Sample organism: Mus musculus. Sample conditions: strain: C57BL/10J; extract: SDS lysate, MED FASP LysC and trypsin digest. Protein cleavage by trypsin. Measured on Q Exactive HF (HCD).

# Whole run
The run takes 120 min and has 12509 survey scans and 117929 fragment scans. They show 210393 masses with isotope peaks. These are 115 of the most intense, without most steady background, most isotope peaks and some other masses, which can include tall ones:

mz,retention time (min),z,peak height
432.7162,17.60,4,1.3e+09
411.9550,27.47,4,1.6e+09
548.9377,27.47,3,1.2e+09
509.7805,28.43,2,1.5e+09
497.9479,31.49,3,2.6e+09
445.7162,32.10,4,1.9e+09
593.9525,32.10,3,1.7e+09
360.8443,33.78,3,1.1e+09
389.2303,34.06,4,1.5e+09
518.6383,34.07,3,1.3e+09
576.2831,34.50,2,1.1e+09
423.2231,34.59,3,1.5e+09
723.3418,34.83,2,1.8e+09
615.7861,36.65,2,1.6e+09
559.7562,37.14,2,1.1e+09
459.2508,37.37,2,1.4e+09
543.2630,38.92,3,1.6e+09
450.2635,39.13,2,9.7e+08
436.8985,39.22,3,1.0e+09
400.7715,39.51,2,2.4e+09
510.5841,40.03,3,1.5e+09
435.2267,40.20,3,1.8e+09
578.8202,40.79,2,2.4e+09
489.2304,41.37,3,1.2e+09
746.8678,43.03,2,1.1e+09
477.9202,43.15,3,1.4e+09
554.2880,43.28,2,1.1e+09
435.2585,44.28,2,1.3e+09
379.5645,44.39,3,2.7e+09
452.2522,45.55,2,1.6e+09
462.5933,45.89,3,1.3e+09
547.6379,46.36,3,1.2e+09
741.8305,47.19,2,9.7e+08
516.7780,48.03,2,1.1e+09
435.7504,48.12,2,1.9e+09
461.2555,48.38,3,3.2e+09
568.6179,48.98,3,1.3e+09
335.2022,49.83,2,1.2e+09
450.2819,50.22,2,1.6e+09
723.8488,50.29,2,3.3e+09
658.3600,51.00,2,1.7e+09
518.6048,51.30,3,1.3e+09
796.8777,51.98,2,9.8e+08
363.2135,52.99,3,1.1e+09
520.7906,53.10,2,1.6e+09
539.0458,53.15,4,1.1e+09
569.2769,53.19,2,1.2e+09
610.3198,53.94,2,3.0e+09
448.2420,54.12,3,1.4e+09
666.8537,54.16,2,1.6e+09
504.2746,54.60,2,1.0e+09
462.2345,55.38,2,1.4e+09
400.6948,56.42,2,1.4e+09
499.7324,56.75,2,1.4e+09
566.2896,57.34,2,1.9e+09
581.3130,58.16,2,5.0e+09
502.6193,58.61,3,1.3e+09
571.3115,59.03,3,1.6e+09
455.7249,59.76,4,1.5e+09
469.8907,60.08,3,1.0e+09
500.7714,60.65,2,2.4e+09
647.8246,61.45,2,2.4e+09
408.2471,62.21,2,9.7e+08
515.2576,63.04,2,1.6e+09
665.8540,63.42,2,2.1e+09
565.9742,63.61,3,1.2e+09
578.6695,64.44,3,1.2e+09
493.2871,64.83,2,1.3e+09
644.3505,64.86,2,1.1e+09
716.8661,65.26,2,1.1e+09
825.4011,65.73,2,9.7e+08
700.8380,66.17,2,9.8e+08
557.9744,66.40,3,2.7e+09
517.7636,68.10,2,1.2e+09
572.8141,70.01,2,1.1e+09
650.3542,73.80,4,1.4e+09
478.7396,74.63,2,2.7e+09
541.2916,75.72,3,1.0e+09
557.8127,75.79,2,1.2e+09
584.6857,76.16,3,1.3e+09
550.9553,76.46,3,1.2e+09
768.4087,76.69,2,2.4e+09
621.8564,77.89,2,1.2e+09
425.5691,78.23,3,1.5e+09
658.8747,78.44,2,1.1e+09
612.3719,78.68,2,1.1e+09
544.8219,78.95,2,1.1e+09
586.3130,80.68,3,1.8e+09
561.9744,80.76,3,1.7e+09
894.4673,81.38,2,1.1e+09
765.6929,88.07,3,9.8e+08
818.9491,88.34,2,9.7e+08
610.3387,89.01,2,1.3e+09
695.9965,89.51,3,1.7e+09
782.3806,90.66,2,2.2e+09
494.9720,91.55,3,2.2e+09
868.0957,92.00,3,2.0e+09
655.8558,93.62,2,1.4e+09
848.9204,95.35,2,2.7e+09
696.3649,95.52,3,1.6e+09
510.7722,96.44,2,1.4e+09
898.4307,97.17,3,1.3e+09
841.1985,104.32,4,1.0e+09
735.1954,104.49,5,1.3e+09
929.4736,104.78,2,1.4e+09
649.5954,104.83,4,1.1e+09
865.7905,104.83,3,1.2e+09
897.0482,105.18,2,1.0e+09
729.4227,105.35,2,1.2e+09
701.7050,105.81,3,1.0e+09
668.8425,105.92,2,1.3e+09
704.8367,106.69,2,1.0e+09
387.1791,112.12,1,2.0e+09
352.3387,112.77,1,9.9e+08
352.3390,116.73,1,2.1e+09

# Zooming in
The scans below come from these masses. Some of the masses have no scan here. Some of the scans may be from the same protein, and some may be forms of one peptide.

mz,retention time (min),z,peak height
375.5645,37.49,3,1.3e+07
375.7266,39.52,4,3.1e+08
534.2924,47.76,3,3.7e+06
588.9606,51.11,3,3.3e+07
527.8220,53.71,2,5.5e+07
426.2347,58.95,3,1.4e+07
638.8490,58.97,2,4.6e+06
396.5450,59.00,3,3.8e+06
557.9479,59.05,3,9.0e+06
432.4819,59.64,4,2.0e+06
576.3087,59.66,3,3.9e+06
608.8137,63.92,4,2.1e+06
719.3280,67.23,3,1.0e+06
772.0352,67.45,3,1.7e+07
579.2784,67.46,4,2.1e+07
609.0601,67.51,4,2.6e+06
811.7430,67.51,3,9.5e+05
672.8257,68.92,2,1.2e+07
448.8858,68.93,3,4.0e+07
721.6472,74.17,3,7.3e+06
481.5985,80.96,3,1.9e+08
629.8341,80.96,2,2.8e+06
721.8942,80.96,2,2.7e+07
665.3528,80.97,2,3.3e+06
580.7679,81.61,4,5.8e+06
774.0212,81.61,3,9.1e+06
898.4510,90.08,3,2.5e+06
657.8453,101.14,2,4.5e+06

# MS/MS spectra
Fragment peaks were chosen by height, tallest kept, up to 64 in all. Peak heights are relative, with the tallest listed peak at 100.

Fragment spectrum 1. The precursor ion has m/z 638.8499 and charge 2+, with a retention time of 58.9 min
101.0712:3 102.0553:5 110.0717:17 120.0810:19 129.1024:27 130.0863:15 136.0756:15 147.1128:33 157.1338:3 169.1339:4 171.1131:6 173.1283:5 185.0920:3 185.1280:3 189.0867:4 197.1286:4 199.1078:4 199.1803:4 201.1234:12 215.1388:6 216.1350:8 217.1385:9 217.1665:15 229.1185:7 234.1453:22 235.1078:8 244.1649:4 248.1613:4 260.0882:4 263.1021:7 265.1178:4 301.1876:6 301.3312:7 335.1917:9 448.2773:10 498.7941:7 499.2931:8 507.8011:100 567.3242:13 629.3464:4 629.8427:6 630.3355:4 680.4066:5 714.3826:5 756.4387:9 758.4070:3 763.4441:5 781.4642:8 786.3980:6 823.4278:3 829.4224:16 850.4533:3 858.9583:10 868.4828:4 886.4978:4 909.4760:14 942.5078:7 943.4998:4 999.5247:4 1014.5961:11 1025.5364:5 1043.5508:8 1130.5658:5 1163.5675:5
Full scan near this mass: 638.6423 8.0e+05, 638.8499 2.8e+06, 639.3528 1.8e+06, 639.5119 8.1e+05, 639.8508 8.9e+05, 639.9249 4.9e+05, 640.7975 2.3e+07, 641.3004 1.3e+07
Marked peaks: 147.1128 (y1 +K), 234.1453 (y2 +S), 335.1917 (y3 +T), 448.2773 (y4 +I), 1014.5961 (y9), 507.8011 (y9 2+), 263.1021 (b2 +FD), 829.4224 (b7), 942.5078 (b8 +I), 1043.5508 (b9 +T), 129.1024 (y1-H2O), 130.0863 (y1-NH3), 216.1350 (y2-H2O), 498.7941 (y9-H2O 2+), 499.2931 (y9-NH3 2+), 1025.5364 (b9-H2O), 235.1078 (a2), 629.8427 (prec-H2O 2+), 630.3355 (prec-NH3 2+), 169.1339 (internal PV-CO), 189.0867 (internal TS), 197.1286 (internal PV), 201.1234 (internal DI-CO), 215.1388 (internal IT), 229.1185 (internal DI), 567.3242 (internal PVRVD), 680.4066 (internal PVRVDI), 120.0810 (imm(F))
Rank 1: FDPVRVDITSK (0.99)

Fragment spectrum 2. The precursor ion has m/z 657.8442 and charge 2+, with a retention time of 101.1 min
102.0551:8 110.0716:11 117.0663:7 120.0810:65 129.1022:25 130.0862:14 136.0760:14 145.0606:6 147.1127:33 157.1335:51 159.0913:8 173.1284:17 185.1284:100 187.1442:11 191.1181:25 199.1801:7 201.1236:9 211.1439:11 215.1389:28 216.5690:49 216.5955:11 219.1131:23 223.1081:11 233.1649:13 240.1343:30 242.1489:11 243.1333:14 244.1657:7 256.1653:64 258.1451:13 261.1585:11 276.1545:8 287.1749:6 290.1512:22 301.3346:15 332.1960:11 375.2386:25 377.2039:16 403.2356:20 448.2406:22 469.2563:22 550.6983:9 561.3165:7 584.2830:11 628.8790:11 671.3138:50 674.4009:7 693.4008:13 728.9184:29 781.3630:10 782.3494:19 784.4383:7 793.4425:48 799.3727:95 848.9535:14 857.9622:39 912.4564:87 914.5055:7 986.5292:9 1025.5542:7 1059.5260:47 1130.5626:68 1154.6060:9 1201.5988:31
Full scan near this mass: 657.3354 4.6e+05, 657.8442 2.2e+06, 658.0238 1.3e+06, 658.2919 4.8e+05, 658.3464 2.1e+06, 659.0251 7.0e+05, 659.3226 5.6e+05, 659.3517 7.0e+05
Marked peaks: 469.2563 (y3 +RFF), 584.2830 (y4 +D), 671.3138 (y5 +S), 799.3727 (y6 +Q), 912.4564 (y7 +L), 1059.5260 (y8 +F), 1130.5626 (y9 +A), 1201.5988 (y10 +A), 185.1284 (b2 +IA), 256.1653 (b3 +A), 403.2356 (b4 +F), 781.3630 (y6-H2O), 782.3494 (y6-NH3), 157.1335 (a2), 375.2386 (a4), 191.1181 (internal AF-CO), 219.1131 (internal AF), 233.1649 (internal FL-CO), 242.1489 (internal LQ), 261.1585 (internal FL), 290.1512 (internal AAF), 332.1960 (internal AFL), 120.0810 (imm(F))
Rank 1: IAAFLQSDRFF (0.99)

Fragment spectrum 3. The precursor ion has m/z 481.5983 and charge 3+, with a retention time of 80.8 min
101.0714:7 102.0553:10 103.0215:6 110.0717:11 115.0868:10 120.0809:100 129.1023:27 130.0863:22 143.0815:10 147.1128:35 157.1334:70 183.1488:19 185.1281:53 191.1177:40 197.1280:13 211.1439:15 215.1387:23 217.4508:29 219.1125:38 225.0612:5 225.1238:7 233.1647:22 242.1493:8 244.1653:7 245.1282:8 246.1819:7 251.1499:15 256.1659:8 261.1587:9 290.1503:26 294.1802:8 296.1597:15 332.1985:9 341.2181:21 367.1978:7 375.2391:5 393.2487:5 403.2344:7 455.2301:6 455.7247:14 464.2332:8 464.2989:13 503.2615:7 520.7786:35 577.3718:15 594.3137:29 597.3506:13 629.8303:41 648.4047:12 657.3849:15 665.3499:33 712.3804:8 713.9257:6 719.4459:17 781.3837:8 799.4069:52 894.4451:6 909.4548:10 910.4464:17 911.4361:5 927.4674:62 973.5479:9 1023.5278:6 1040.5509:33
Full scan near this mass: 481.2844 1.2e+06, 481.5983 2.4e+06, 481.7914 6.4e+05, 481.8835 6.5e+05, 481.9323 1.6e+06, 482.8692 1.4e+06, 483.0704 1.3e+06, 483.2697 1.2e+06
Compared with scan 2, this peptide measures about 128.10 Da heavier. Shared peaks include scan 2's b2, b3 and b4. Moved by the same mass: that scan's y3 to 597.3506 (y4 here), y4 to 712.3804 (y5 here), y5 to 799.4069 (y6 here), y6 to 927.4674 (y7 here), y7 to 1040.5509 (y8 here).
Marked peaks: 147.1128 (y1 +K), 294.1802 (y2 +F), 597.3506 (y4 +RF), 712.3804 (y5 +D), 799.4069 (y6 +S), 927.4674 (y7 +Q), 464.2332 (y7 2+), 1040.5509 (y8 +L), 520.7786 (y8 2+), 594.3137 (y9 2+ +F), 629.8303 (y10 2+ +A), 665.3499 (y11 2+ +A), 185.1281 (b2 +IA), 256.1659 (b3 +A), 403.2344 (b4 +F), 129.1023 (y1-H2O), 130.0863 (y1-NH3), 909.4548 (y7-H2O), 910.4464 (y7-NH3), 455.2301 (y7-H2O 2+), 455.7247 (y7-NH3 2+), 1023.5278 (y8-NH3), 157.1334 (a2), 375.2391 (a4), 115.0868 (internal AA-CO), 143.0815 (internal AA), 191.1177 (internal AF-CO), 219.1125 (internal AF), 233.1647 (internal FL-CO), 242.1493 (internal LQ), 261.1587 (internal FL), 290.1503 (internal AAF), 332.1985 (internal AFL), 101.0714 (imm(Q)), 120.0809 (imm(F))
Rank 1: IAAFLQSDRFFK (0.99)
Likely also present: ELAAIAFVK [z=2] - 246.1819 (y2), 393.2487 (y3), 577.3718 (y5), 648.4047 (y6), 719.4459 (y7)

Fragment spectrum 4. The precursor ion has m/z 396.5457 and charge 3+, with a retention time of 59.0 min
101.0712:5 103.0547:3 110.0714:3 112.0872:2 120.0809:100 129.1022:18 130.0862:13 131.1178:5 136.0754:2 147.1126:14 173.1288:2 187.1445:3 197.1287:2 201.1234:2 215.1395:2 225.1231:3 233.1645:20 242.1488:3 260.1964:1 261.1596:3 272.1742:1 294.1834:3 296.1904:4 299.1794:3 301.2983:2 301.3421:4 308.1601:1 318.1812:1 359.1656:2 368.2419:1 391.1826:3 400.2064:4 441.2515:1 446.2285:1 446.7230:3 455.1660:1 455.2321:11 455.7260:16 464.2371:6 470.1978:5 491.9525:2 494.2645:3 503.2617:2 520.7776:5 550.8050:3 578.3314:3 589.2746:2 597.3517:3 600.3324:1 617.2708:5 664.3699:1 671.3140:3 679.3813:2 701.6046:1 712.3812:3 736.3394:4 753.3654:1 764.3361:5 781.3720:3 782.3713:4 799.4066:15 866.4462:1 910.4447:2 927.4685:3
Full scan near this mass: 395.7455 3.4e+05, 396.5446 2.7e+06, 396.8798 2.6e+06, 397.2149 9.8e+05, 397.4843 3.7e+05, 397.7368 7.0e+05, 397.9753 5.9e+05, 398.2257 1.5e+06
Compared with scan 3, the neutral mass is about 255.16 Da lighter. Recurring here: that scan's y1, y2, y4, y5, y6, y7, y7 2+ and y8 2+.
Marked peaks: 147.1126 (y1 +K), 294.1834 (y2 +F), 441.2515 (y3 +F), 597.3517 (y4 +R), 299.1794 (y4 2+), 712.3812 (y5 +D), 799.4066 (y6 +S), 400.2064 (y6 2+), 927.4685 (y7 +Q), 464.2371 (y7 2+), 520.7776 (y8 2+ +L), 261.1596 (b2 +FL), 129.1022 (y1-H2O), 130.0862 (y1-NH3), 782.3713 (y6-NH3), 910.4447 (y7-NH3), 455.2321 (y7-H2O 2+), 455.7260 (y7-NH3 2+), 233.1645 (a2), 242.1488 (internal LQ), 359.1656 (internal SDR), 101.0712 (imm(Q)), 112.0872 (imm(R-NH3)), 120.0809 (imm(F))
Rank 1: FLQSDRFFK (0.99)

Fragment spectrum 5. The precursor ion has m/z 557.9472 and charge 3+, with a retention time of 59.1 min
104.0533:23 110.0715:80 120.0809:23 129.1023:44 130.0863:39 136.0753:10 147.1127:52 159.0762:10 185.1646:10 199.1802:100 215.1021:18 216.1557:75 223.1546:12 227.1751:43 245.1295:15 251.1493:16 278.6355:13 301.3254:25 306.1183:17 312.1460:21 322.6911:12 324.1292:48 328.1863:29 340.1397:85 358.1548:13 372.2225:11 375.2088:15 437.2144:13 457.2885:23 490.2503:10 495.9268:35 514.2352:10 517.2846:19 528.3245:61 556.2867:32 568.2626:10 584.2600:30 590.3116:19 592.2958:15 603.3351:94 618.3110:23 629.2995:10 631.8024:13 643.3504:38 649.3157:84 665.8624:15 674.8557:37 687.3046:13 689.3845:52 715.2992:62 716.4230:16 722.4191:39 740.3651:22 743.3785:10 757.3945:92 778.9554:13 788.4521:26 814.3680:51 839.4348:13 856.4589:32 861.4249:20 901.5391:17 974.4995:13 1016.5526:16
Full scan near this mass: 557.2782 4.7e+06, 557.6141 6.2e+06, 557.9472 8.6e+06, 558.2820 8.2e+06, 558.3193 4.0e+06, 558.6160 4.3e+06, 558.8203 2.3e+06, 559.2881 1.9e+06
Marked peaks: 147.1127 (y1 +K), 375.2088 (y3 +PM), 245.1295 (y4 2+ +N), 517.2846 (y9 2+), 618.3110 (y11 2+ +SD), 674.8557 (y12 2+ +L), 743.3785 (y13 2+ +H), 495.9268 (y13 3+), 324.1292 (b3 +GEH), 437.2144 (b4 +L), 592.2958 (b11 2+), 649.3157 (b12 2+ +N), 129.1023 (y1-H2O), 130.0863 (y1-NH3), 306.1183 (b3-H2O), 159.0762 (a2), 104.0533 (imm(M)), 110.0715 (imm(H)), 120.0809 (imm(F))
Rank 1: GEHLSDAFARVNPMK (0.99)
Likely also present: HWPFM[Oxidation]VVNDAGRPK [z=3] - 457.2885 (y4), 528.3245 (y5), 568.2626 (b4), 643.3504 (y6), 715.2992 (b5), 757.3945 (y7), 814.3680 (b6), 856.4589 (y8)

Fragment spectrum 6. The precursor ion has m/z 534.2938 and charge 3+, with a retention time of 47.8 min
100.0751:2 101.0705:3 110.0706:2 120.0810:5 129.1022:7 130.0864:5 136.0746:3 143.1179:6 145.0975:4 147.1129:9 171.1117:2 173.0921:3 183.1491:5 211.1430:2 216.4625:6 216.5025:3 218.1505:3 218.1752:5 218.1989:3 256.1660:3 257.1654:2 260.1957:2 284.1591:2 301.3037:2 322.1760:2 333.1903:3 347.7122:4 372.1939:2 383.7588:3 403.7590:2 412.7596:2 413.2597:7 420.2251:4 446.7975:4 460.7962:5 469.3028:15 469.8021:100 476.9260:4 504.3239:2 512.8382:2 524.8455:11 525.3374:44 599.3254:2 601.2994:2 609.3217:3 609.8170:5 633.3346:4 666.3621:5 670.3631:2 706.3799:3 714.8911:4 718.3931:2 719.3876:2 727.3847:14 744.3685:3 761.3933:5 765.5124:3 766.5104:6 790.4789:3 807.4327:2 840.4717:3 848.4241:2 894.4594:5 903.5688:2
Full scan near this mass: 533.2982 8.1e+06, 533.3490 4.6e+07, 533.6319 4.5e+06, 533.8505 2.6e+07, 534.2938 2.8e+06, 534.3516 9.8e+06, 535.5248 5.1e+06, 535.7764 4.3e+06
Marked peaks: 147.1129 (y1 +K), 333.1903 (y2 +W), 420.2251 (y3 +S), 633.3346 (y5 +NV), 761.3933 (y6 +Q), 599.3254 (b6), 670.3631 (b7 +A), 727.3847 (b8 +G), 840.4717 (b9 +I), 129.1022 (y1-H2O), 130.0864 (y1-NH3), 744.3685 (y6-NH3), 372.1939 (y6-H2O 2+), 101.0705 (imm(Q))
Rank 1: SGVRQAAGIQNVSWK (0.90)
Likely also present: ATSTSDMLLK [z=2] - 173.0921 (b2), 260.1957 (y2), 504.3239 (y4), 706.3799 (y6), 807.4327 (y7), 894.4594 (y8)

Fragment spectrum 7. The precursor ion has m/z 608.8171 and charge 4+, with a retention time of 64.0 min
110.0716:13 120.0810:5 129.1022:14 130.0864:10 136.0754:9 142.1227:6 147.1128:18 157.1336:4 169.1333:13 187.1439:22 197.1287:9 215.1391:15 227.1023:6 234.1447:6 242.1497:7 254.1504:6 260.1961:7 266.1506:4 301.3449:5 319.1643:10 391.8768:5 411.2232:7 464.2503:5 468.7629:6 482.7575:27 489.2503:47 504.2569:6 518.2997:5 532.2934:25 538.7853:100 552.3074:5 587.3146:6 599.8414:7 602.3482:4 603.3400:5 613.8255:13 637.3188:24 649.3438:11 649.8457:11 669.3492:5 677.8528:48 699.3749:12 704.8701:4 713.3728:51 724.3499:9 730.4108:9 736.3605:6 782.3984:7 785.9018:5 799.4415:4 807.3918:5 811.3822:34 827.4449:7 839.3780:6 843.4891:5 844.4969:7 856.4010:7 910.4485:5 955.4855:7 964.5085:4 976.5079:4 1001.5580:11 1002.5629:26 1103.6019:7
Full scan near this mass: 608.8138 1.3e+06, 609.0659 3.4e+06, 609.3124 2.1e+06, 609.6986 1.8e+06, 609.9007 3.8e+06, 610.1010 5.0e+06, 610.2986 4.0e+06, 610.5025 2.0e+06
Marked peaks: 147.1128 (y1 +K), 411.2232 (y3 +YT), 637.3188 (y5 +PE), 319.1643 (y5 2+), 724.3499 (y6 +S), 811.3822 (y7 +S), 910.4485 (y8 +V), 504.2569 (y9 2+ +P), 827.4449 (b7), 964.5085 (b8 +H), 482.7575 (b8 2+), 532.2934 (b9 2+ +V), 613.8255 (b10 2+ +Y), 649.3438 (b11 2+ +A), 677.8528 (b12 2+ +G), 713.3728 (b13 2+ +A), 129.1022 (y1-H2O), 130.0864 (y1-NH3), 169.1333 (internal PV-CO), 197.1287 (internal PV), 227.1023 (internal PE), 110.0716 (imm(H)), 136.0754 (imm(Y)), 649.8457 (b11 2+ iso1)
Rank 1: QTARLWAHVYAGAPVSSPEYTK (0.99)

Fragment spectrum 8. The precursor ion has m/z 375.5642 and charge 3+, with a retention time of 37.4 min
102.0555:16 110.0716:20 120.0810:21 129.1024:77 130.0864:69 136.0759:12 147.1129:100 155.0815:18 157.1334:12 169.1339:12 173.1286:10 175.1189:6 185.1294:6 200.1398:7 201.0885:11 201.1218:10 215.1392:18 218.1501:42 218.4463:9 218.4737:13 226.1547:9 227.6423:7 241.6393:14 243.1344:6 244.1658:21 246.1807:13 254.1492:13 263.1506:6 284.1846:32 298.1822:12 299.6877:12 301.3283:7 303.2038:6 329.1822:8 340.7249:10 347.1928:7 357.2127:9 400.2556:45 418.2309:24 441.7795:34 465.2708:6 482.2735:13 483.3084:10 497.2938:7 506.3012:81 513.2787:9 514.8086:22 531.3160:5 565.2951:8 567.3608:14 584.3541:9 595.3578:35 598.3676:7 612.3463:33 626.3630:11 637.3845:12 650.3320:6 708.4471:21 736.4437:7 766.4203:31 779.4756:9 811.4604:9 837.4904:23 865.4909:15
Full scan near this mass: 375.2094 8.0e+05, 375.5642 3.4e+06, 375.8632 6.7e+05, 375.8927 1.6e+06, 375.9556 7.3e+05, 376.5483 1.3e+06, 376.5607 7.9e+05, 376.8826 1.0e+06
Marked peaks: 147.1129 (y1 +K), 246.1807 (y2 +V), 303.2038 (y3 +G), 400.2556 (y4 +P), 441.7795 (y9 2+), 506.3012 (y10 2+ +E), 243.1344 (b2 +IE), 626.3630 (b6), 129.1024 (y1-H2O), 130.0864 (y1-NH3), 497.2938 (y10-H2O 2+), 215.1392 (a2), 598.3676 (a6), 254.1492 (internal VPG), 102.0555 (imm(E))
Rank 1: IEGRAVVPGVK (0.99)

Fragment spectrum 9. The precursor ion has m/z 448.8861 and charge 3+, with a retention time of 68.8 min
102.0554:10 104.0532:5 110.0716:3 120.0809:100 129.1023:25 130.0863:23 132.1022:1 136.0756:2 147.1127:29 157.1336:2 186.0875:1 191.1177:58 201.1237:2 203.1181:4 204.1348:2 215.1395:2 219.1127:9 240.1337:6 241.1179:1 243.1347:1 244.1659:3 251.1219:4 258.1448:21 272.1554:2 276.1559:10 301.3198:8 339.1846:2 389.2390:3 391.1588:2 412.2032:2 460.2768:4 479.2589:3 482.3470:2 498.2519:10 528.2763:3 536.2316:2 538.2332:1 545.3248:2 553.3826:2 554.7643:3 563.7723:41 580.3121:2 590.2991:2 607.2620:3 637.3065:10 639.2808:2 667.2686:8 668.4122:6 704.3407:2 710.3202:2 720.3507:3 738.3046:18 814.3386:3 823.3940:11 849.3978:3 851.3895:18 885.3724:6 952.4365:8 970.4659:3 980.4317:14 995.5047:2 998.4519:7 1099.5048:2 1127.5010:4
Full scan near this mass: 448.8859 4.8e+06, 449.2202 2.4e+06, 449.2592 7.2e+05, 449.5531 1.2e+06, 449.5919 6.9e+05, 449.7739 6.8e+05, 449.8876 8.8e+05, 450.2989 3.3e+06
Marked peaks: 147.1127 (y1 +K), 276.1559 (y2 +E), 389.2390 (y3 +L), 460.2768 (y4 +A), 995.5047 (y8), 498.2519 (y8 2+), 563.7723 (y9 2+ +M), 637.3065 (y10 2+ +F), 219.1127 (b2 +AF), 885.3724 (b7), 129.1023 (y1-H2O), 130.0863 (y1-NH3), 258.1448 (y2-H2O), 554.7643 (y9-H2O 2+), 191.1177 (a2), 215.1395 (internal LE-CO), 243.1347 (internal LE), 391.1588 (internal MCR), 536.2316 (internal CRFE), 102.0554 (imm(E)), 104.0532 (imm(M)), 120.0809 (imm(F))
Rank 1: AFMCRFEALEK (0.99)
Likely also present: VRLLADPTGAFGK [z=3] - 204.1348 (y2), 479.2589 (y5), 482.3470 (b4), 553.3826 (b5), 580.3121 (y6), 668.4122 (b6)

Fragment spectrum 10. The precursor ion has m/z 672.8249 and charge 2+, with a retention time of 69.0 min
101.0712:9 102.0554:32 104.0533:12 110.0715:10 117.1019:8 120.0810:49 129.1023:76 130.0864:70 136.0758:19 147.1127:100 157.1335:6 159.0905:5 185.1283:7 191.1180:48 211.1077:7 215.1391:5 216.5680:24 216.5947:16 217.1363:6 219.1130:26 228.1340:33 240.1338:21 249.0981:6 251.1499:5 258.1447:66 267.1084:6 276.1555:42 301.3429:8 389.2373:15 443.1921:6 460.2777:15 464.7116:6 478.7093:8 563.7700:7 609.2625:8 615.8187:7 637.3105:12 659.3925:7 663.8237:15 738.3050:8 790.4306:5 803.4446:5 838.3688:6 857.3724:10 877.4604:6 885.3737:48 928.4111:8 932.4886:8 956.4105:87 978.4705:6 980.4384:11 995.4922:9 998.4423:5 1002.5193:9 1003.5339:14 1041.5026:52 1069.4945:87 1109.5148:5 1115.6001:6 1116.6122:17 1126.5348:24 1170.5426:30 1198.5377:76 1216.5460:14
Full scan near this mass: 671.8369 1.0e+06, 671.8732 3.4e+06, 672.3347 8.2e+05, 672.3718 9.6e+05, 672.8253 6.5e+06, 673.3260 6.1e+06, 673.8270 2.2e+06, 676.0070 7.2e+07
The same neutral mass as scan 9, at another charge and at about the same time. Recurring here: scan 9's b7, y1, y2, y3, y4, y8, y9 2+ and y10 2+.
Marked peaks: 147.1127 (y1 +K), 276.1555 (y2 +E), 389.2373 (y3 +L), 460.2777 (y4 +A), 995.4922 (y8), 1126.5348 (y9 +M), 563.7700 (y9 2+), 637.3105 (y10 2+ +F), 219.1130 (b2 +AF), 609.2625 (b5 +MCR), 885.3737 (b7 +FE), 443.1921 (b7 2+), 956.4105 (b8 +A), 478.7093 (b8 2+), 1069.4945 (b9 +L), 1198.5377 (b10 +E), 129.1023 (y1-H2O), 130.0864 (y1-NH3), 258.1447 (y2-H2O), 978.4705 (y8-NH3), 1109.5148 (y9-NH3), 191.1180 (a2), 928.4111 (a8), 1041.5026 (a9), 1170.5426 (a10), 663.8237 (prec-H2O 2+), 157.1335 (internal AL-CO), 185.1283 (internal AL), 102.0554 (imm(E)), 104.0533 (imm(M)), 120.0810 (imm(F))
Rank 1: AFMCRFEALEK (0.99)

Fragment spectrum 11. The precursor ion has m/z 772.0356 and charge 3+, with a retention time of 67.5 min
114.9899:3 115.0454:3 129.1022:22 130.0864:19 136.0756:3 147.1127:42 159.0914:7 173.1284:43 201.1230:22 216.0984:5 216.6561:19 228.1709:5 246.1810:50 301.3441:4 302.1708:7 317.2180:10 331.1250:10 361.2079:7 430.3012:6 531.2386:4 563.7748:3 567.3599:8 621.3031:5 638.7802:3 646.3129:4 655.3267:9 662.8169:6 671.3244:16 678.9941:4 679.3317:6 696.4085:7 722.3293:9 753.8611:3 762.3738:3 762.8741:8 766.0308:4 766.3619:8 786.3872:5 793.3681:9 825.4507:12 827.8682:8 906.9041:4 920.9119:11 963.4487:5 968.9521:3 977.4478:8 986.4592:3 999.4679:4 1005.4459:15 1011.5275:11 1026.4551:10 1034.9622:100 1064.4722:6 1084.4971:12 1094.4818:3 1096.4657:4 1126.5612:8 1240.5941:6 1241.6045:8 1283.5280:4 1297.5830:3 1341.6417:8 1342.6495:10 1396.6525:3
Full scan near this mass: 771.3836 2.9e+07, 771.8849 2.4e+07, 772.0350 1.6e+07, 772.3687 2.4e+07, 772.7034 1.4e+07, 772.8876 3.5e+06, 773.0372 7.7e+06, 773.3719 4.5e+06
Marked peaks: 147.1127 (y1 +K), 246.1810 (y2 +V), 361.2079 (y3 +D), 655.3267 (y10 2+), 722.3293 (b6), 793.3681 (b7 +A), 1005.4459 (b9 +PD), 1283.5280 (b11 +YD), 827.8682 (b14 2+ +RSQ), 920.9119 (b15 2+ +W), 977.4478 (b16 2+ +L), 1034.9622 (b17 2+ +D), 1084.4971 (b18 2+ +V), 129.1022 (y1-H2O), 130.0864 (y1-NH3), 228.1709 (y2-H2O), 1026.4551 (b17-NH3 2+), 766.0308 (prec-H2O 3+), 766.3619 (prec-NH3 3+), 216.0984 (internal SQ), 136.0756 (imm(Y)), 159.0914 (imm(W))
Rank 1: RYICGEAPDYDRSQWLDVK (0.99)
Likely also present: SLTNDWEEHLAVK [z=2] - 201.1230 (b2), 302.1708 (b3), 317.2180 (y3), 430.3012 (y4), 531.2386 (b5), 567.3599 (y5), 696.4085 (y6), 825.4507 (y7), 1011.5275 (y8), 1240.5941 (y10), 1341.6417 (y11)

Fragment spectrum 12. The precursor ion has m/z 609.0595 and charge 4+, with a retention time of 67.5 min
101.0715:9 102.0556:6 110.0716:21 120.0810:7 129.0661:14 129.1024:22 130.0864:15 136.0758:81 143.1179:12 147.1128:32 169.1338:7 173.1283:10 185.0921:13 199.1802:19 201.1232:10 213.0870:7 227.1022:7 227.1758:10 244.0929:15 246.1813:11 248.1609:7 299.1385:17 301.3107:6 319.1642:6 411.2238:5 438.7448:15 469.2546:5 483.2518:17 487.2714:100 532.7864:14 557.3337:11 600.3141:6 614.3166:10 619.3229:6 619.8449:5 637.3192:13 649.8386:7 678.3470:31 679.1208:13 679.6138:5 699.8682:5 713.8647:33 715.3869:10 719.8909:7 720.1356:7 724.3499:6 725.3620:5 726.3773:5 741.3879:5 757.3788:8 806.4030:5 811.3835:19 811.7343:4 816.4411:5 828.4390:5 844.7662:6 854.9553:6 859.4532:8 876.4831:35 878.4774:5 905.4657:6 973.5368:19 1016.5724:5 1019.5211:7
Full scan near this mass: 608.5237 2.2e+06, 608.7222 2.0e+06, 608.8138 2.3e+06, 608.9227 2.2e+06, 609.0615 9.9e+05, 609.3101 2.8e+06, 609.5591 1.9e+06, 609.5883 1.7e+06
Against scan 7, this peptide measures about 0.97 Da heavier. The peaks in common include scan 7's y1, y3, y5, y5 2+, y6 and y7. Shifted by that mass, divided by the ion's charge: that scan's b8 2+ to 483.2518, b9 2+ to 532.7864, b10 2+ to 614.3166, b11 2+ to 649.8386, b12 2+ to 678.3470.
Marked peaks: 147.1128 (y1 +K), 248.1609 (y2 +T), 411.2238 (y3 +Y), 637.3192 (y5 +PE), 319.1642 (y5 2+), 724.3499 (y6 +S), 811.3835 (y7 +S), 828.4390 (b7), 483.2518 (b8 2+ +H), 532.7864 (b9 2+ +V), 614.3166 (b10 2+ +Y), 649.8386 (b11 2+ +A), 678.3470 (b12 2+ +G), 713.8647 (b13 2+ +A), 129.1024 (y1-H2O), 130.0864 (y1-NH3), 213.0870 (b2-H2O), 102.0556 (a1), 110.0716 (imm(H)), 136.0758 (imm(Y))
Rank 1: Q[Deamidated]TARLWAHVYAGAPVSSPEYTK (0.85); alternatively other (0.15)

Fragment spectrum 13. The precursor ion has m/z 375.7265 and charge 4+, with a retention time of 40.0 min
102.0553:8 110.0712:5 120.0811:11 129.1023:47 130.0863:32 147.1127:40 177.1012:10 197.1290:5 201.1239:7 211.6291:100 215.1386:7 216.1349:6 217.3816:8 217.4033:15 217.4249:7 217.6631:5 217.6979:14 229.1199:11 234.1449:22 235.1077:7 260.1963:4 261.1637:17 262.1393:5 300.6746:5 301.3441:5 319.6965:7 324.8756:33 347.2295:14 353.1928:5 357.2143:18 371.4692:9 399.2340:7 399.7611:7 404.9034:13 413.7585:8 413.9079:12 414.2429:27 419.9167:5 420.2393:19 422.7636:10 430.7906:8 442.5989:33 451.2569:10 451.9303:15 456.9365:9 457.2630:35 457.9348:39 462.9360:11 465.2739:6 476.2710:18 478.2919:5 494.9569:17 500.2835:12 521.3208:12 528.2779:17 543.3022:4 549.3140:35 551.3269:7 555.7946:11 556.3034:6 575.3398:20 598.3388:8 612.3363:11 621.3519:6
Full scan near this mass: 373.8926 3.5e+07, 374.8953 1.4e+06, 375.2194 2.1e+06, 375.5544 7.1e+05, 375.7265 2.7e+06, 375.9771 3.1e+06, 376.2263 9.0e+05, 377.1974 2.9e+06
Marked peaks: no assignments
Rank 1: no confident match

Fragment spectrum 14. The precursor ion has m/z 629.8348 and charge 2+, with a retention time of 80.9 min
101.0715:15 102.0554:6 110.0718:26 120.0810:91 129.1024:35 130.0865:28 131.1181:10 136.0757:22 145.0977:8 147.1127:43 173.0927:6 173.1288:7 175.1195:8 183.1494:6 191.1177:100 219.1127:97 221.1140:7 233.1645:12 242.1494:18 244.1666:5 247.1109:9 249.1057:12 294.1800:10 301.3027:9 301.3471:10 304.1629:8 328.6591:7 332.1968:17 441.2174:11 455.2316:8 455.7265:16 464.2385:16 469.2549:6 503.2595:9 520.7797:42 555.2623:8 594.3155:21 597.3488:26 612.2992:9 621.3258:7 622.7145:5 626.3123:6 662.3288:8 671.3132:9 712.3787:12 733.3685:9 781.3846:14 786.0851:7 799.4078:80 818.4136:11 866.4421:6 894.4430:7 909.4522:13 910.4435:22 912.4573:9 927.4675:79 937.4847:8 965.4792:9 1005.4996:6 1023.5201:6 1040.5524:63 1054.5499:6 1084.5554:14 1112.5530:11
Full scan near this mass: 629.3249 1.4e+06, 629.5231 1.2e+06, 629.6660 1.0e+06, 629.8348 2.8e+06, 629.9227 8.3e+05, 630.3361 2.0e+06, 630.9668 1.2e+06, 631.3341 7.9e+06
Relative to scan 4, the neutral mass is about 71.04 Da heavier. The peaks in common include that scan's y1, y2, y4, y5, y6, y7, y7 2+ and y8 2+. Moved by the same mass: scan 4's b2 to 332.1968 (b3 here).
Marked peaks: 147.1127 (y1 +K), 294.1800 (y2 +F), 597.3488 (y4 +RF), 712.3787 (y5 +D), 799.4078 (y6 +S), 927.4675 (y7 +Q), 464.2385 (y7 2+), 1040.5524 (y8 +L), 520.7797 (y8 2+), 594.3155 (y9 2+ +F), 219.1127 (b2 +AF), 332.1968 (b3 +L), 818.4136 (b7), 965.4792 (b8 +F), 1112.5530 (b9 +F), 129.1024 (y1-H2O), 130.0865 (y1-NH3), 909.4522 (y7-H2O), 910.4435 (y7-NH3), 455.2316 (y7-H2O 2+), 455.7265 (y7-NH3 2+), 1023.5201 (y8-NH3), 191.1177 (a2), 937.4847 (a8), 1084.5554 (a9), 621.3258 (prec-NH3 2+), 242.1494 (internal LQ), 101.0715 (imm(Q)), 120.0810 (imm(F))
Rank 1: AFLQSDRFFK (0.99)

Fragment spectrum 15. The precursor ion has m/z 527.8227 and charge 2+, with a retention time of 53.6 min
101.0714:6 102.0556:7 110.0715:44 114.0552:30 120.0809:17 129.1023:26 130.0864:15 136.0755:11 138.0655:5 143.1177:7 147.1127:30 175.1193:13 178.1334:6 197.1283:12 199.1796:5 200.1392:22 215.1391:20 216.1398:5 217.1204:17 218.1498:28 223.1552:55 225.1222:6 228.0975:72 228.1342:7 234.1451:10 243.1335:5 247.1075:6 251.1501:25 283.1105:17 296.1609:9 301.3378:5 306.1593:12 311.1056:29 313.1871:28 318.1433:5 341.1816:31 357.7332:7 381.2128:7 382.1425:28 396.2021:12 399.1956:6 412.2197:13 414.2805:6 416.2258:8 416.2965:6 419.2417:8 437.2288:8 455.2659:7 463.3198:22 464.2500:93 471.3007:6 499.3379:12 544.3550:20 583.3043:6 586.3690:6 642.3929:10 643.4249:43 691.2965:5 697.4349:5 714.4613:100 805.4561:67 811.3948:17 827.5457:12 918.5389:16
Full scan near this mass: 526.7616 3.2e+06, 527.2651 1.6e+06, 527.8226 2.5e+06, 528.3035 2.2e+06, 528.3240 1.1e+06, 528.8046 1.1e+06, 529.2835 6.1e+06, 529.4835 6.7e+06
Marked peaks: 147.1127 (y1 +K), 416.2965 (y3 +RI), 544.3550 (y4 +Q), 643.4249 (y5 +V), 714.4613 (y6 +A), 357.7332 (y6 2+), 827.5457 (y7 +I), 414.2805 (y7 2+), 471.3007 (y8 2+ +N), 114.0552 (b1 +[Acetyl]-A), 228.0975 (b2 +N), 341.1816 (b3 +I), 412.2197 (b4 +A), 129.1023 (y1-H2O), 130.0864 (y1-NH3), 697.4349 (y6-NH3), 313.1871 (a3), 101.0714 (imm(Q))
Rank 1: [Acetyl]-ANIAVQRIK (0.99)

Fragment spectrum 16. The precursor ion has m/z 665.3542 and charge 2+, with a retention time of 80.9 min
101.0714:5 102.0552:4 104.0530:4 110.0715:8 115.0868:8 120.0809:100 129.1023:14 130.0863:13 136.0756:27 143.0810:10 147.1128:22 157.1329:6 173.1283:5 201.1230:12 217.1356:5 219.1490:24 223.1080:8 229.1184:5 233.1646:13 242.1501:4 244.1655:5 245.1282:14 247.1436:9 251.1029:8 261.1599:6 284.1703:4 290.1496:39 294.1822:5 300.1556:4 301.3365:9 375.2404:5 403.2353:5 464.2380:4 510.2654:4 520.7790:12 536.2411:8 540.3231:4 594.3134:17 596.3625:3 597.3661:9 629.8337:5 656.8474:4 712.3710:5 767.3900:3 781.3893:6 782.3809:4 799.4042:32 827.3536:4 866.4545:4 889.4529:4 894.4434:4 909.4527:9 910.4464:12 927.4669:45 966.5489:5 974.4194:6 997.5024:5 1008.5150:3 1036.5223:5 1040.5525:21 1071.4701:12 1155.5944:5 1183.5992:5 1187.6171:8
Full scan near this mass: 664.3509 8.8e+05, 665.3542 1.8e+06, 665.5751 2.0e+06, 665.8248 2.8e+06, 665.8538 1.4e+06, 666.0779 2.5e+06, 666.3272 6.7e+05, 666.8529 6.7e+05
Compared with scan 14, this peptide measures about 71.04 Da heavier. The two peak together, so the shorter may have broken off the longer in the ion source. The peaks in common include scan 14's y2, y5, y6, y7, y7 2+, y8, y8 2+ and y9 2+. Moved by the same mass: that scan's b2 to 290.1496 (b3 here), b3 to 403.2353 (b4 here), b7 to 889.4529 (b8 here), b8 to 1036.5223 (b9 here), b9 to 1183.5992 (b10 here).
Marked peaks: 147.1128 (y1 +K), 294.1822 (y2 +F), 712.3710 (y5 +DRF), 799.4042 (y6 +S), 927.4669 (y7 +Q), 464.2380 (y7 2+), 1040.5525 (y8 +L), 520.7790 (y8 2+), 1187.6171 (y9 +F), 594.3134 (y9 2+), 629.8337 (y10 2+ +A), 143.0810 (b2 +AA), 290.1496 (b3 +F), 403.2353 (b4 +L), 889.4529 (b8), 1036.5223 (b9 +F), 1183.5992 (b10 +F), 129.1023 (y1-H2O), 130.0863 (y1-NH3), 782.3809 (y6-NH3), 909.4527 (y7-H2O), 910.4464 (y7-NH3), 115.0868 (a2), 375.2404 (a4), 1155.5944 (a10), 233.1646 (internal FL-CO), 242.1501 (internal LQ), 261.1599 (internal FL), 101.0714 (imm(Q)), 120.0809 (imm(F))
Rank 1: AAFLQSDRFFK (0.99)

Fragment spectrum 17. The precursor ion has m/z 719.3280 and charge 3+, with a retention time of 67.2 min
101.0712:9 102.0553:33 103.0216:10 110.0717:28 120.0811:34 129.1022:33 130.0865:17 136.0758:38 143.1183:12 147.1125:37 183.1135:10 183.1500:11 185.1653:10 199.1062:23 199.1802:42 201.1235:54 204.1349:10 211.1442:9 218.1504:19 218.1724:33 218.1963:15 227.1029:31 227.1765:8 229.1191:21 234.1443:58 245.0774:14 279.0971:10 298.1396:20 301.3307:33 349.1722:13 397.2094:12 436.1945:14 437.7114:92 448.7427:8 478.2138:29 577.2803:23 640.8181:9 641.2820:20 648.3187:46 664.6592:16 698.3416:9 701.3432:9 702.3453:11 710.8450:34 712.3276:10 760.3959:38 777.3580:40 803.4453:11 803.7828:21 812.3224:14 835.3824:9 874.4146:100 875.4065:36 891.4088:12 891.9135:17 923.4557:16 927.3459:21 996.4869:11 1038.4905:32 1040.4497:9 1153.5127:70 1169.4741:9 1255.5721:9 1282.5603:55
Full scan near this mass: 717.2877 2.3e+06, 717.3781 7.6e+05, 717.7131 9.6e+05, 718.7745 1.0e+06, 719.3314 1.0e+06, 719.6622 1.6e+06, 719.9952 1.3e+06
Marked peaks: 147.1125 (y1 +K), 234.1443 (y2 +S), 349.1722 (y3 +D), 478.2138 (y4 +E), 577.2803 (y5 +V), 648.3187 (y6 +A), 777.3580 (y7 +E), 874.4146 (y8 +P), 437.7114 (y8 2+), 227.1765 (b2 +LL), 760.3959 (b6), 923.4557 (b7 +Y), 1038.4905 (b8 +D), 1153.5127 (b9 +D), 1282.5603 (b10 +E), 129.1022 (y1-H2O), 130.0865 (y1-NH3), 199.1802 (a2), 199.1062 (internal EP-CO), 201.1235 (internal LD-CO), 227.1029 (internal EP), 229.1191 (internal LD), 245.0774 (internal DE), 279.0971 (internal DY), 298.1396 (internal PEA), 397.2094 (internal PEAV), 102.0553 (imm(E)), 120.0811 (imm(F)), 136.0758 (imm(Y))
Rank 1: LLDRFDYDDEPEAVEDSK (0.99)

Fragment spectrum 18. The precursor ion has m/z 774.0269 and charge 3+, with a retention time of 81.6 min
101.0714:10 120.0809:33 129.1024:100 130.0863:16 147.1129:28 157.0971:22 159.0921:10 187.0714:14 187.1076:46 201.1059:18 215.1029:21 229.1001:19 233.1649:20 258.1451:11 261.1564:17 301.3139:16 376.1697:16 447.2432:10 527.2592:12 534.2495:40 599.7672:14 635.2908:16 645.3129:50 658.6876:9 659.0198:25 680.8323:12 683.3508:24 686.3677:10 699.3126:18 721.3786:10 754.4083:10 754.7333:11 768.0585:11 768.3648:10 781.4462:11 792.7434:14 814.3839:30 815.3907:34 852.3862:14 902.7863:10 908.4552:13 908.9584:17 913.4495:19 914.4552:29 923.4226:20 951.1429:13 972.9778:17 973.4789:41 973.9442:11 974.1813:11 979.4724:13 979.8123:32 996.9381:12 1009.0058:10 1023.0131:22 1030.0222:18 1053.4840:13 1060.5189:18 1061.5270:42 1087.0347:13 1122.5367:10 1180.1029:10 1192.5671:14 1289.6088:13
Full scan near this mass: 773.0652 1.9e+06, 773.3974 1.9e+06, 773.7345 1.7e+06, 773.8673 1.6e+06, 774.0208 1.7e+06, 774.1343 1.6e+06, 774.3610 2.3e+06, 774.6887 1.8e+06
Marked peaks: 147.1129 (y1 +K), 261.1564 (y2 +N), 447.2432 (y3 +W), 852.3862 (y6 +FEE), 923.4226 (y7 +A), 1122.5367 (y9 +AQ), 996.9381 (y16 2+), 1053.4840 (y17 2+ +L), 215.1029 (b2 +DV), 534.2495 (b9 2+), 599.7672 (b10 2+ +M), 635.2908 (b11 2+ +A), 699.3126 (b12 2+ +Q), 129.1024 (y1-H2O), 130.0863 (y1-NH3), 187.1076 (a2), 101.0714 (imm(Q)), 120.0809 (imm(F)), 159.0921 (imm(W))
Rank 1: DVLGMRHEEMAQAFEEWNK (0.90)

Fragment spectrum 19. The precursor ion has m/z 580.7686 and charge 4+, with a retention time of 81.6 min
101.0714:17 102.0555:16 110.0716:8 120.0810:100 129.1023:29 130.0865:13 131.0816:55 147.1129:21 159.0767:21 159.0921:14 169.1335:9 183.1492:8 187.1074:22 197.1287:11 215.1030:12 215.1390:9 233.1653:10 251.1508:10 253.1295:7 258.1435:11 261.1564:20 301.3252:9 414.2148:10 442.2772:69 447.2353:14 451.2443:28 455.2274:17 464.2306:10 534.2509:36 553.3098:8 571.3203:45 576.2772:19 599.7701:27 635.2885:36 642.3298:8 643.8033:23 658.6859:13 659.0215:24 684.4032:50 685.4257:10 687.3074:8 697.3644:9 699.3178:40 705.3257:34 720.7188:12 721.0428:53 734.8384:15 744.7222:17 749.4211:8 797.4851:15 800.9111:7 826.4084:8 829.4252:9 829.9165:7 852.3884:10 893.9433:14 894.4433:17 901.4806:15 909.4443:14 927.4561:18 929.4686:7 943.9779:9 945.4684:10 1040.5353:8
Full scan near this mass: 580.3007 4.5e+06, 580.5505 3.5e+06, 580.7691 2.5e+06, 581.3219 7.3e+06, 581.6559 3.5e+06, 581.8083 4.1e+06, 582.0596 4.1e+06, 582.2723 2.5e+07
The same neutral mass as scan 18, at another charge and at about the same time. Shared peaks include scan 18's b9 2+, b10 2+, b11 2+, b12 2+, y1, y2, y3 and y6.
Marked peaks: 147.1129 (y1 +K), 261.1564 (y2 +N), 131.0816 (y2 2+), 447.2353 (y3 +W), 576.2772 (y4 +E), 705.3257 (y5 +E), 852.3884 (y6 +F), 215.1030 (b2 +DV), 534.2509 (b9 2+), 599.7701 (b10 2+ +M), 635.2885 (b11 2+ +A), 699.3178 (b12 2+ +Q), 734.8384 (b13 2+ +A), 687.3074 (b17 3+), 129.1023 (y1-H2O), 130.0865 (y1-NH3), 187.1074 (a2), 101.0714 (imm(Q)), 102.0555 (imm(E)), 110.0716 (imm(H)), 120.0810 (imm(F)), 159.0921 (imm(W))
Rank 1: DVLGMRHEEMAQAFEEWNK (0.99)
Likely also present: IHYLDTTTLIEPVAR [z=3] - 251.1508 (b2), 414.2148 (b3), 442.2772 (y4), 571.3203 (y5), 684.4032 (y6), 797.4851 (y7), 945.4684 (b8)

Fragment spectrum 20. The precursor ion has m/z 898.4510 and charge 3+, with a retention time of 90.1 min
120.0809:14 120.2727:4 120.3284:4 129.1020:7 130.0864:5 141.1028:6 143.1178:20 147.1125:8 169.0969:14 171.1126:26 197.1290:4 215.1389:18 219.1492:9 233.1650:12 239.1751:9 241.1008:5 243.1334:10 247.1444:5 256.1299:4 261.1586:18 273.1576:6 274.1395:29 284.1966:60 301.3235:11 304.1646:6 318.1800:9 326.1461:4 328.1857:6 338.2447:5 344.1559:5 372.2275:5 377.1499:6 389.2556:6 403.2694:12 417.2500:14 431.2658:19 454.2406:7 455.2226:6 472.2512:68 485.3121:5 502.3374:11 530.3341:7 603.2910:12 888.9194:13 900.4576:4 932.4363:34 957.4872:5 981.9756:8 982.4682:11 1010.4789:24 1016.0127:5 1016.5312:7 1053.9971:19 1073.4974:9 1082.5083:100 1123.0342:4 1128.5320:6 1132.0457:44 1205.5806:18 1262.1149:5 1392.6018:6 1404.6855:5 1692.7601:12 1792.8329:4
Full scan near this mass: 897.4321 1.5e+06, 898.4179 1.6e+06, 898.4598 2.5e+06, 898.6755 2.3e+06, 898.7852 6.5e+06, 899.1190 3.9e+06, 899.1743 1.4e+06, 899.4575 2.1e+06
Marked peaks: 147.1125 (y1 +K), 261.1586 (y2 +N), 318.1800 (y3 +G), 472.2512 (y5 +PG), 603.2910 (y6 +M), 900.4576 (y9 +PSL), 957.4872 (y10 +G), 888.9194 (y18 2+), 932.4363 (y19 2+ +S), 981.9756 (y20 2+ +V), 1010.4789 (y21 2+ +G), 1053.9971 (y22 2+ +S), 1082.5083 (y23 2+ +G), 1132.0457 (y24 2+ +V), 1205.5806 (y25 2+ +F), 1262.1149 (y26 2+ +L), 171.1126 (b2 +GI), 284.1966 (b3 +L), 431.2658 (b4 +F), 530.3341 (b5 +V), 129.1020 (y1-H2O), 130.0864 (y1-NH3), 455.2226 (y5-NH3), 1073.4974 (y23-H2O 2+), 1123.0342 (y24-H2O 2+), 143.1178 (a2), 403.2694 (a4), 502.3374 (a5), 219.1492 (internal FV-CO), 247.1444 (internal FV), 304.1646 (internal FVG), 326.1461 (internal PGGN), 417.2500 (internal LFVG), 120.0809 (imm(F))
Rank 1: GILFVGSGVSGGEEGARYGPSLMPGGNK (0.99)

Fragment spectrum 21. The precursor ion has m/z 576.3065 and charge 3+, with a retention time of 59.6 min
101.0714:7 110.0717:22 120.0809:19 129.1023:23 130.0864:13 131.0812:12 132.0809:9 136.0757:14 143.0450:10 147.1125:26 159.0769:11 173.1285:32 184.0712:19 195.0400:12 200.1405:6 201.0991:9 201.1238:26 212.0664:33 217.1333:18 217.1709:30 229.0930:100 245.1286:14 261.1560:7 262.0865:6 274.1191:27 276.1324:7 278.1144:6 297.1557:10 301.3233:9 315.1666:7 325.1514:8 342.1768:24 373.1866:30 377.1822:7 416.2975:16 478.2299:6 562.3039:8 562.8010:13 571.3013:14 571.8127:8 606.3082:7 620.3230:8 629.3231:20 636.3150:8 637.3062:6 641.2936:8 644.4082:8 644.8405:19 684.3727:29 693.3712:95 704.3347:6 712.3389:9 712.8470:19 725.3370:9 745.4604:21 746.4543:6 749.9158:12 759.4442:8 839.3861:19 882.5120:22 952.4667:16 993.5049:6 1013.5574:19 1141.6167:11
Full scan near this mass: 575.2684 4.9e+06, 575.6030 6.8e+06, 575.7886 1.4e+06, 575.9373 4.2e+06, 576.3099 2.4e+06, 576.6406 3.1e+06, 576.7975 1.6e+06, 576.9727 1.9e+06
Marked peaks: 147.1125 (y1 +K), 416.2975 (y3 +LR), 644.4082 (y5 +VE), 745.4604 (y6 +T), 882.5120 (y7 +H), 1013.5574 (y8 +M), 1141.6167 (y9 +Q), 571.3013 (y9 2+), 644.8405 (y10 2+ +F), 693.3712 (y11 2+ +P), 749.9158 (y12 2+ +I), 229.0930 (b2 +NN), 342.1768 (b3 +I), 712.8470 (b12 2+), 129.1023 (y1-H2O), 130.0864 (y1-NH3), 200.1405 (y3-NH3 2+), 562.3039 (y9-H2O 2+), 562.8010 (y9-NH3 2+), 684.3727 (y11-H2O 2+), 212.0664 (b2-NH3), 325.1514 (b3-NH3), 704.3347 (b12-NH3 2+), 201.0991 (a2), 173.1285 (internal TV-CO), 201.1238 (internal TV), 217.1333 (internal PF-CO), 245.1286 (internal PF), 276.1324 (internal FQ), 373.1866 (internal PFQ), 101.0714 (imm(Q)), 110.0717 (imm(H)), 120.0809 (imm(F))
Rank 1: NNIPFQMHTVELRK (0.99)

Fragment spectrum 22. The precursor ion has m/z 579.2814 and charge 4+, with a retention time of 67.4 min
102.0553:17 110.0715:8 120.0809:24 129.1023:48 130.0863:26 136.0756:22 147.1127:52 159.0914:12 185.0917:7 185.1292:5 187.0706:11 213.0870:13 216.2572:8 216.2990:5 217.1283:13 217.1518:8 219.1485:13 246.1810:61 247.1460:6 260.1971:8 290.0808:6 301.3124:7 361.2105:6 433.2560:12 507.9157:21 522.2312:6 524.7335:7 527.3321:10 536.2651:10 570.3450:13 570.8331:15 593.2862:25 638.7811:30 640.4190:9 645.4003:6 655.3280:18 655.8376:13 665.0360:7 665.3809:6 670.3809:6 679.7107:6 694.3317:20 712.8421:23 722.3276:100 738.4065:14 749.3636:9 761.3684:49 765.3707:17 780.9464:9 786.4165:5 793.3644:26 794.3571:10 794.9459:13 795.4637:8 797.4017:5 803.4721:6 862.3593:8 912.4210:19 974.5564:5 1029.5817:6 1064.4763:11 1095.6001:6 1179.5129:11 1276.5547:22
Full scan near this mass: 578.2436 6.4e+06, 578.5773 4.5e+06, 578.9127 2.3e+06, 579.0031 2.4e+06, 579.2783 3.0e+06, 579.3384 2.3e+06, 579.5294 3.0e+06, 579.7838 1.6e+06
The same neutral mass as scan 11, in a different charge state and at about the same time. The peaks in common include scan 11's b6, b7, y1, y2, y3 and y10 2+.
Marked peaks: 147.1127 (y1 +K), 246.1810 (y2 +V), 361.2105 (y3 +D), 655.3280 (y10 2+), 712.8421 (y11 2+ +D), 761.3684 (y12 2+ +P), 507.9157 (y12 3+), 433.2560 (b3 +RYI), 217.1283 (b3 2+), 536.2651 (b4 +C), 593.2862 (b5 +G), 722.3276 (b6 +E), 793.3644 (b7 +A), 129.1023 (y1-H2O), 130.0863 (y1-NH3), 694.3317 (a6), 765.3707 (a7), 185.0917 (internal PD-CO), 187.0706 (internal GE), 213.0870 (internal PD), 290.0808 (internal CGE), 522.2312 (internal YDRS), 102.0553 (imm(E)), 136.0756 (imm(Y)), 159.0914 (imm(W))
Rank 1: RYICGEAPDYDRSQWLDVK (0.90)

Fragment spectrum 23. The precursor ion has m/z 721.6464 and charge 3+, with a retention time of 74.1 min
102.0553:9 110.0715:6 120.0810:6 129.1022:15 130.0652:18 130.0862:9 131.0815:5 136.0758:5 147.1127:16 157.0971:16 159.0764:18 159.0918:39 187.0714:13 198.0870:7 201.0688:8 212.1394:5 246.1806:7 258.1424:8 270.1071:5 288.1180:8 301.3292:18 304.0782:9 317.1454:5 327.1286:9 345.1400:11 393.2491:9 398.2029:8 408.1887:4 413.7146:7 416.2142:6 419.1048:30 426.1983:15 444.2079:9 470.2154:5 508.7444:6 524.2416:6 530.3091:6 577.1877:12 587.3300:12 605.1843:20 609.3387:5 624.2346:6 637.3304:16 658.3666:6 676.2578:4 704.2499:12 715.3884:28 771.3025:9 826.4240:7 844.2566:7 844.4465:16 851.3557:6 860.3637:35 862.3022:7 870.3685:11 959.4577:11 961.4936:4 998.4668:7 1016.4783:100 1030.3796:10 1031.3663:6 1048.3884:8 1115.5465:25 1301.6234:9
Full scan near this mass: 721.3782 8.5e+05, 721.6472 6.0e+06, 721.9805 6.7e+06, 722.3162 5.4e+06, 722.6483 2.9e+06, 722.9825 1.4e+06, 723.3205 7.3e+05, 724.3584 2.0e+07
Marked peaks: 147.1127 (y1 +K), 246.1806 (y2 +V), 393.2491 (y3 +F), 530.3091 (y4 +H), 587.3300 (y5 +G), 658.3666 (y6 +A), 715.3884 (y7 +G), 959.4577 (y9 +DE), 1016.4783 (y10 +G), 508.7444 (y10 2+), 1115.5465 (y11 +V), 1301.6234 (y12 +W), 860.3637 (y16 2+), 157.0971 (b2 +VG), 258.1424 (b3 +T), 444.2079 (b5 +GE), 862.3022 (b9), 1048.3884 (b10 +W), 130.0862 (y1-NH3), 826.4240 (y8-H2O), 413.7146 (y8-H2O 2+), 998.4668 (y10-H2O), 851.3557 (y16-H2O 2+), 426.1983 (b5-H2O), 1030.3796 (b10-H2O), 129.1022 (a2), 416.2142 (a5), 131.0815 (internal GT-CO), 159.0764 (internal GT), 187.0714 (internal GE), 201.0688 (internal PC), 270.1071 (internal TGE-H2O), 288.1180 (internal TGE), 304.0782 (internal PCC), 345.1400 (internal GTGE), 419.1048 (internal PCCD), 605.1843 (internal PCCDW), 704.2499 (internal PCCDWV), 102.0553 (imm(E)), 110.0715 (imm(H)), 120.0810 (imm(F)), 159.0918 (imm(W))
Rank 1: VGTGEPCCDWVGDEGAGHFVK (0.99)

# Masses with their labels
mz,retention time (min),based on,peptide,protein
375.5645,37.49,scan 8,IEGRAVVPGVK,Emc7
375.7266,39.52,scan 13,unlabelled,-
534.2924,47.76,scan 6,SGVRQAAGIQNVSWK,Coq6
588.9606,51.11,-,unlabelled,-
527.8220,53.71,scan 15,[Acetyl]-ANIAVQRIK,Ube2k
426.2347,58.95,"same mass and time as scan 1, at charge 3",FDPVRVDITSK,Emc7
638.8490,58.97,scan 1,FDPVRVDITSK,Emc7
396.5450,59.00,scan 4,FLQSDRFFK,Gstm5
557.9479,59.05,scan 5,GEHLSDAFARVNPMK,Gstt1
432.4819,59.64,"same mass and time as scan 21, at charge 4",NNIPFQMHTVELRK,Gstt1
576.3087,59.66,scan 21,NNIPFQMHTVELRK,Gstt1
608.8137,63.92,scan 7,QTARLWAHVYAGAPVSSPEYTK,Ube2k
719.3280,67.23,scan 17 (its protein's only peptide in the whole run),LLDRFDYDDEPEAVEDSK,Scaf4 (rests on one peptide)
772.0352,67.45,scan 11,RYICGEAPDYDRSQWLDVK,Gstm5
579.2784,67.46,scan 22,RYICGEAPDYDRSQWLDVK,Gstm5
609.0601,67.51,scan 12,Q[Deamidated]TARLWAHVYAGAPVSSPEYTK,Ube2k
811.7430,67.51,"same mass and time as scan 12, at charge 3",Q[Deamidated]TARLWAHVYAGAPVSSPEYTK,Ube2k
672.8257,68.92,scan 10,AFMCRFEALEK,Gstm5
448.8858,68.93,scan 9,AFMCRFEALEK,Gstm5
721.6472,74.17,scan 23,VGTGEPCCDWVGDEGAGHFVK,Pgd
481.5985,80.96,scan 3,IAAFLQSDRFFK,Gstm5
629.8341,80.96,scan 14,AFLQSDRFFK,Gstm5
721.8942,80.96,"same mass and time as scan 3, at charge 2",IAAFLQSDRFFK,Gstm5
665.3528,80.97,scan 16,AAFLQSDRFFK,Gstm5
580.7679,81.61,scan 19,DVLGMRHEEMAQAFEEWNK,Pgd
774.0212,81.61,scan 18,DVLGMRHEEMAQAFEEWNK,Pgd
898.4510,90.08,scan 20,GILFVGSGVSGGEEGARYGPSLMPGGNK,Pgd
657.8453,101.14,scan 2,IAAFLQSDRFF,Gstm5

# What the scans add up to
- Scans 1 and 8: 2 peptides of Endoplasmic reticulum membrane protein complex subunit 7 (Emc7, Q9EP72). These scans cover residues 46-56 and 104-114 of its 241 residues.
- Scans 2, 3, 4, 9, 10, 11, 14, 16 and 22: 7 peptides of Glutathione S-transferase Mu 5 (Gstm5, P48774). These scans cover residues 35-53 and 186-208 of its 224 residues.
- Scans 5 and 21: 2 peptides of Glutathione S-transferase theta-1 (Gstt1, Q64471). These scans cover residues 24-52 of its 240 residues.
- Scans 7, 12 and 15: 2 peptides of Ubiquitin-conjugating enzyme E2 K (Ube2k, P61087). These scans cover residues 2-10 and 143-164 of its 200 residues.
- Scans 18, 19, 20 and 23: 3 peptides of 6-phosphogluconate dehydrogenase, decarboxylating (Pgd, Q9DCD0). These scans cover residues 120-147, 164-184 and 207-225 of its 483 residues.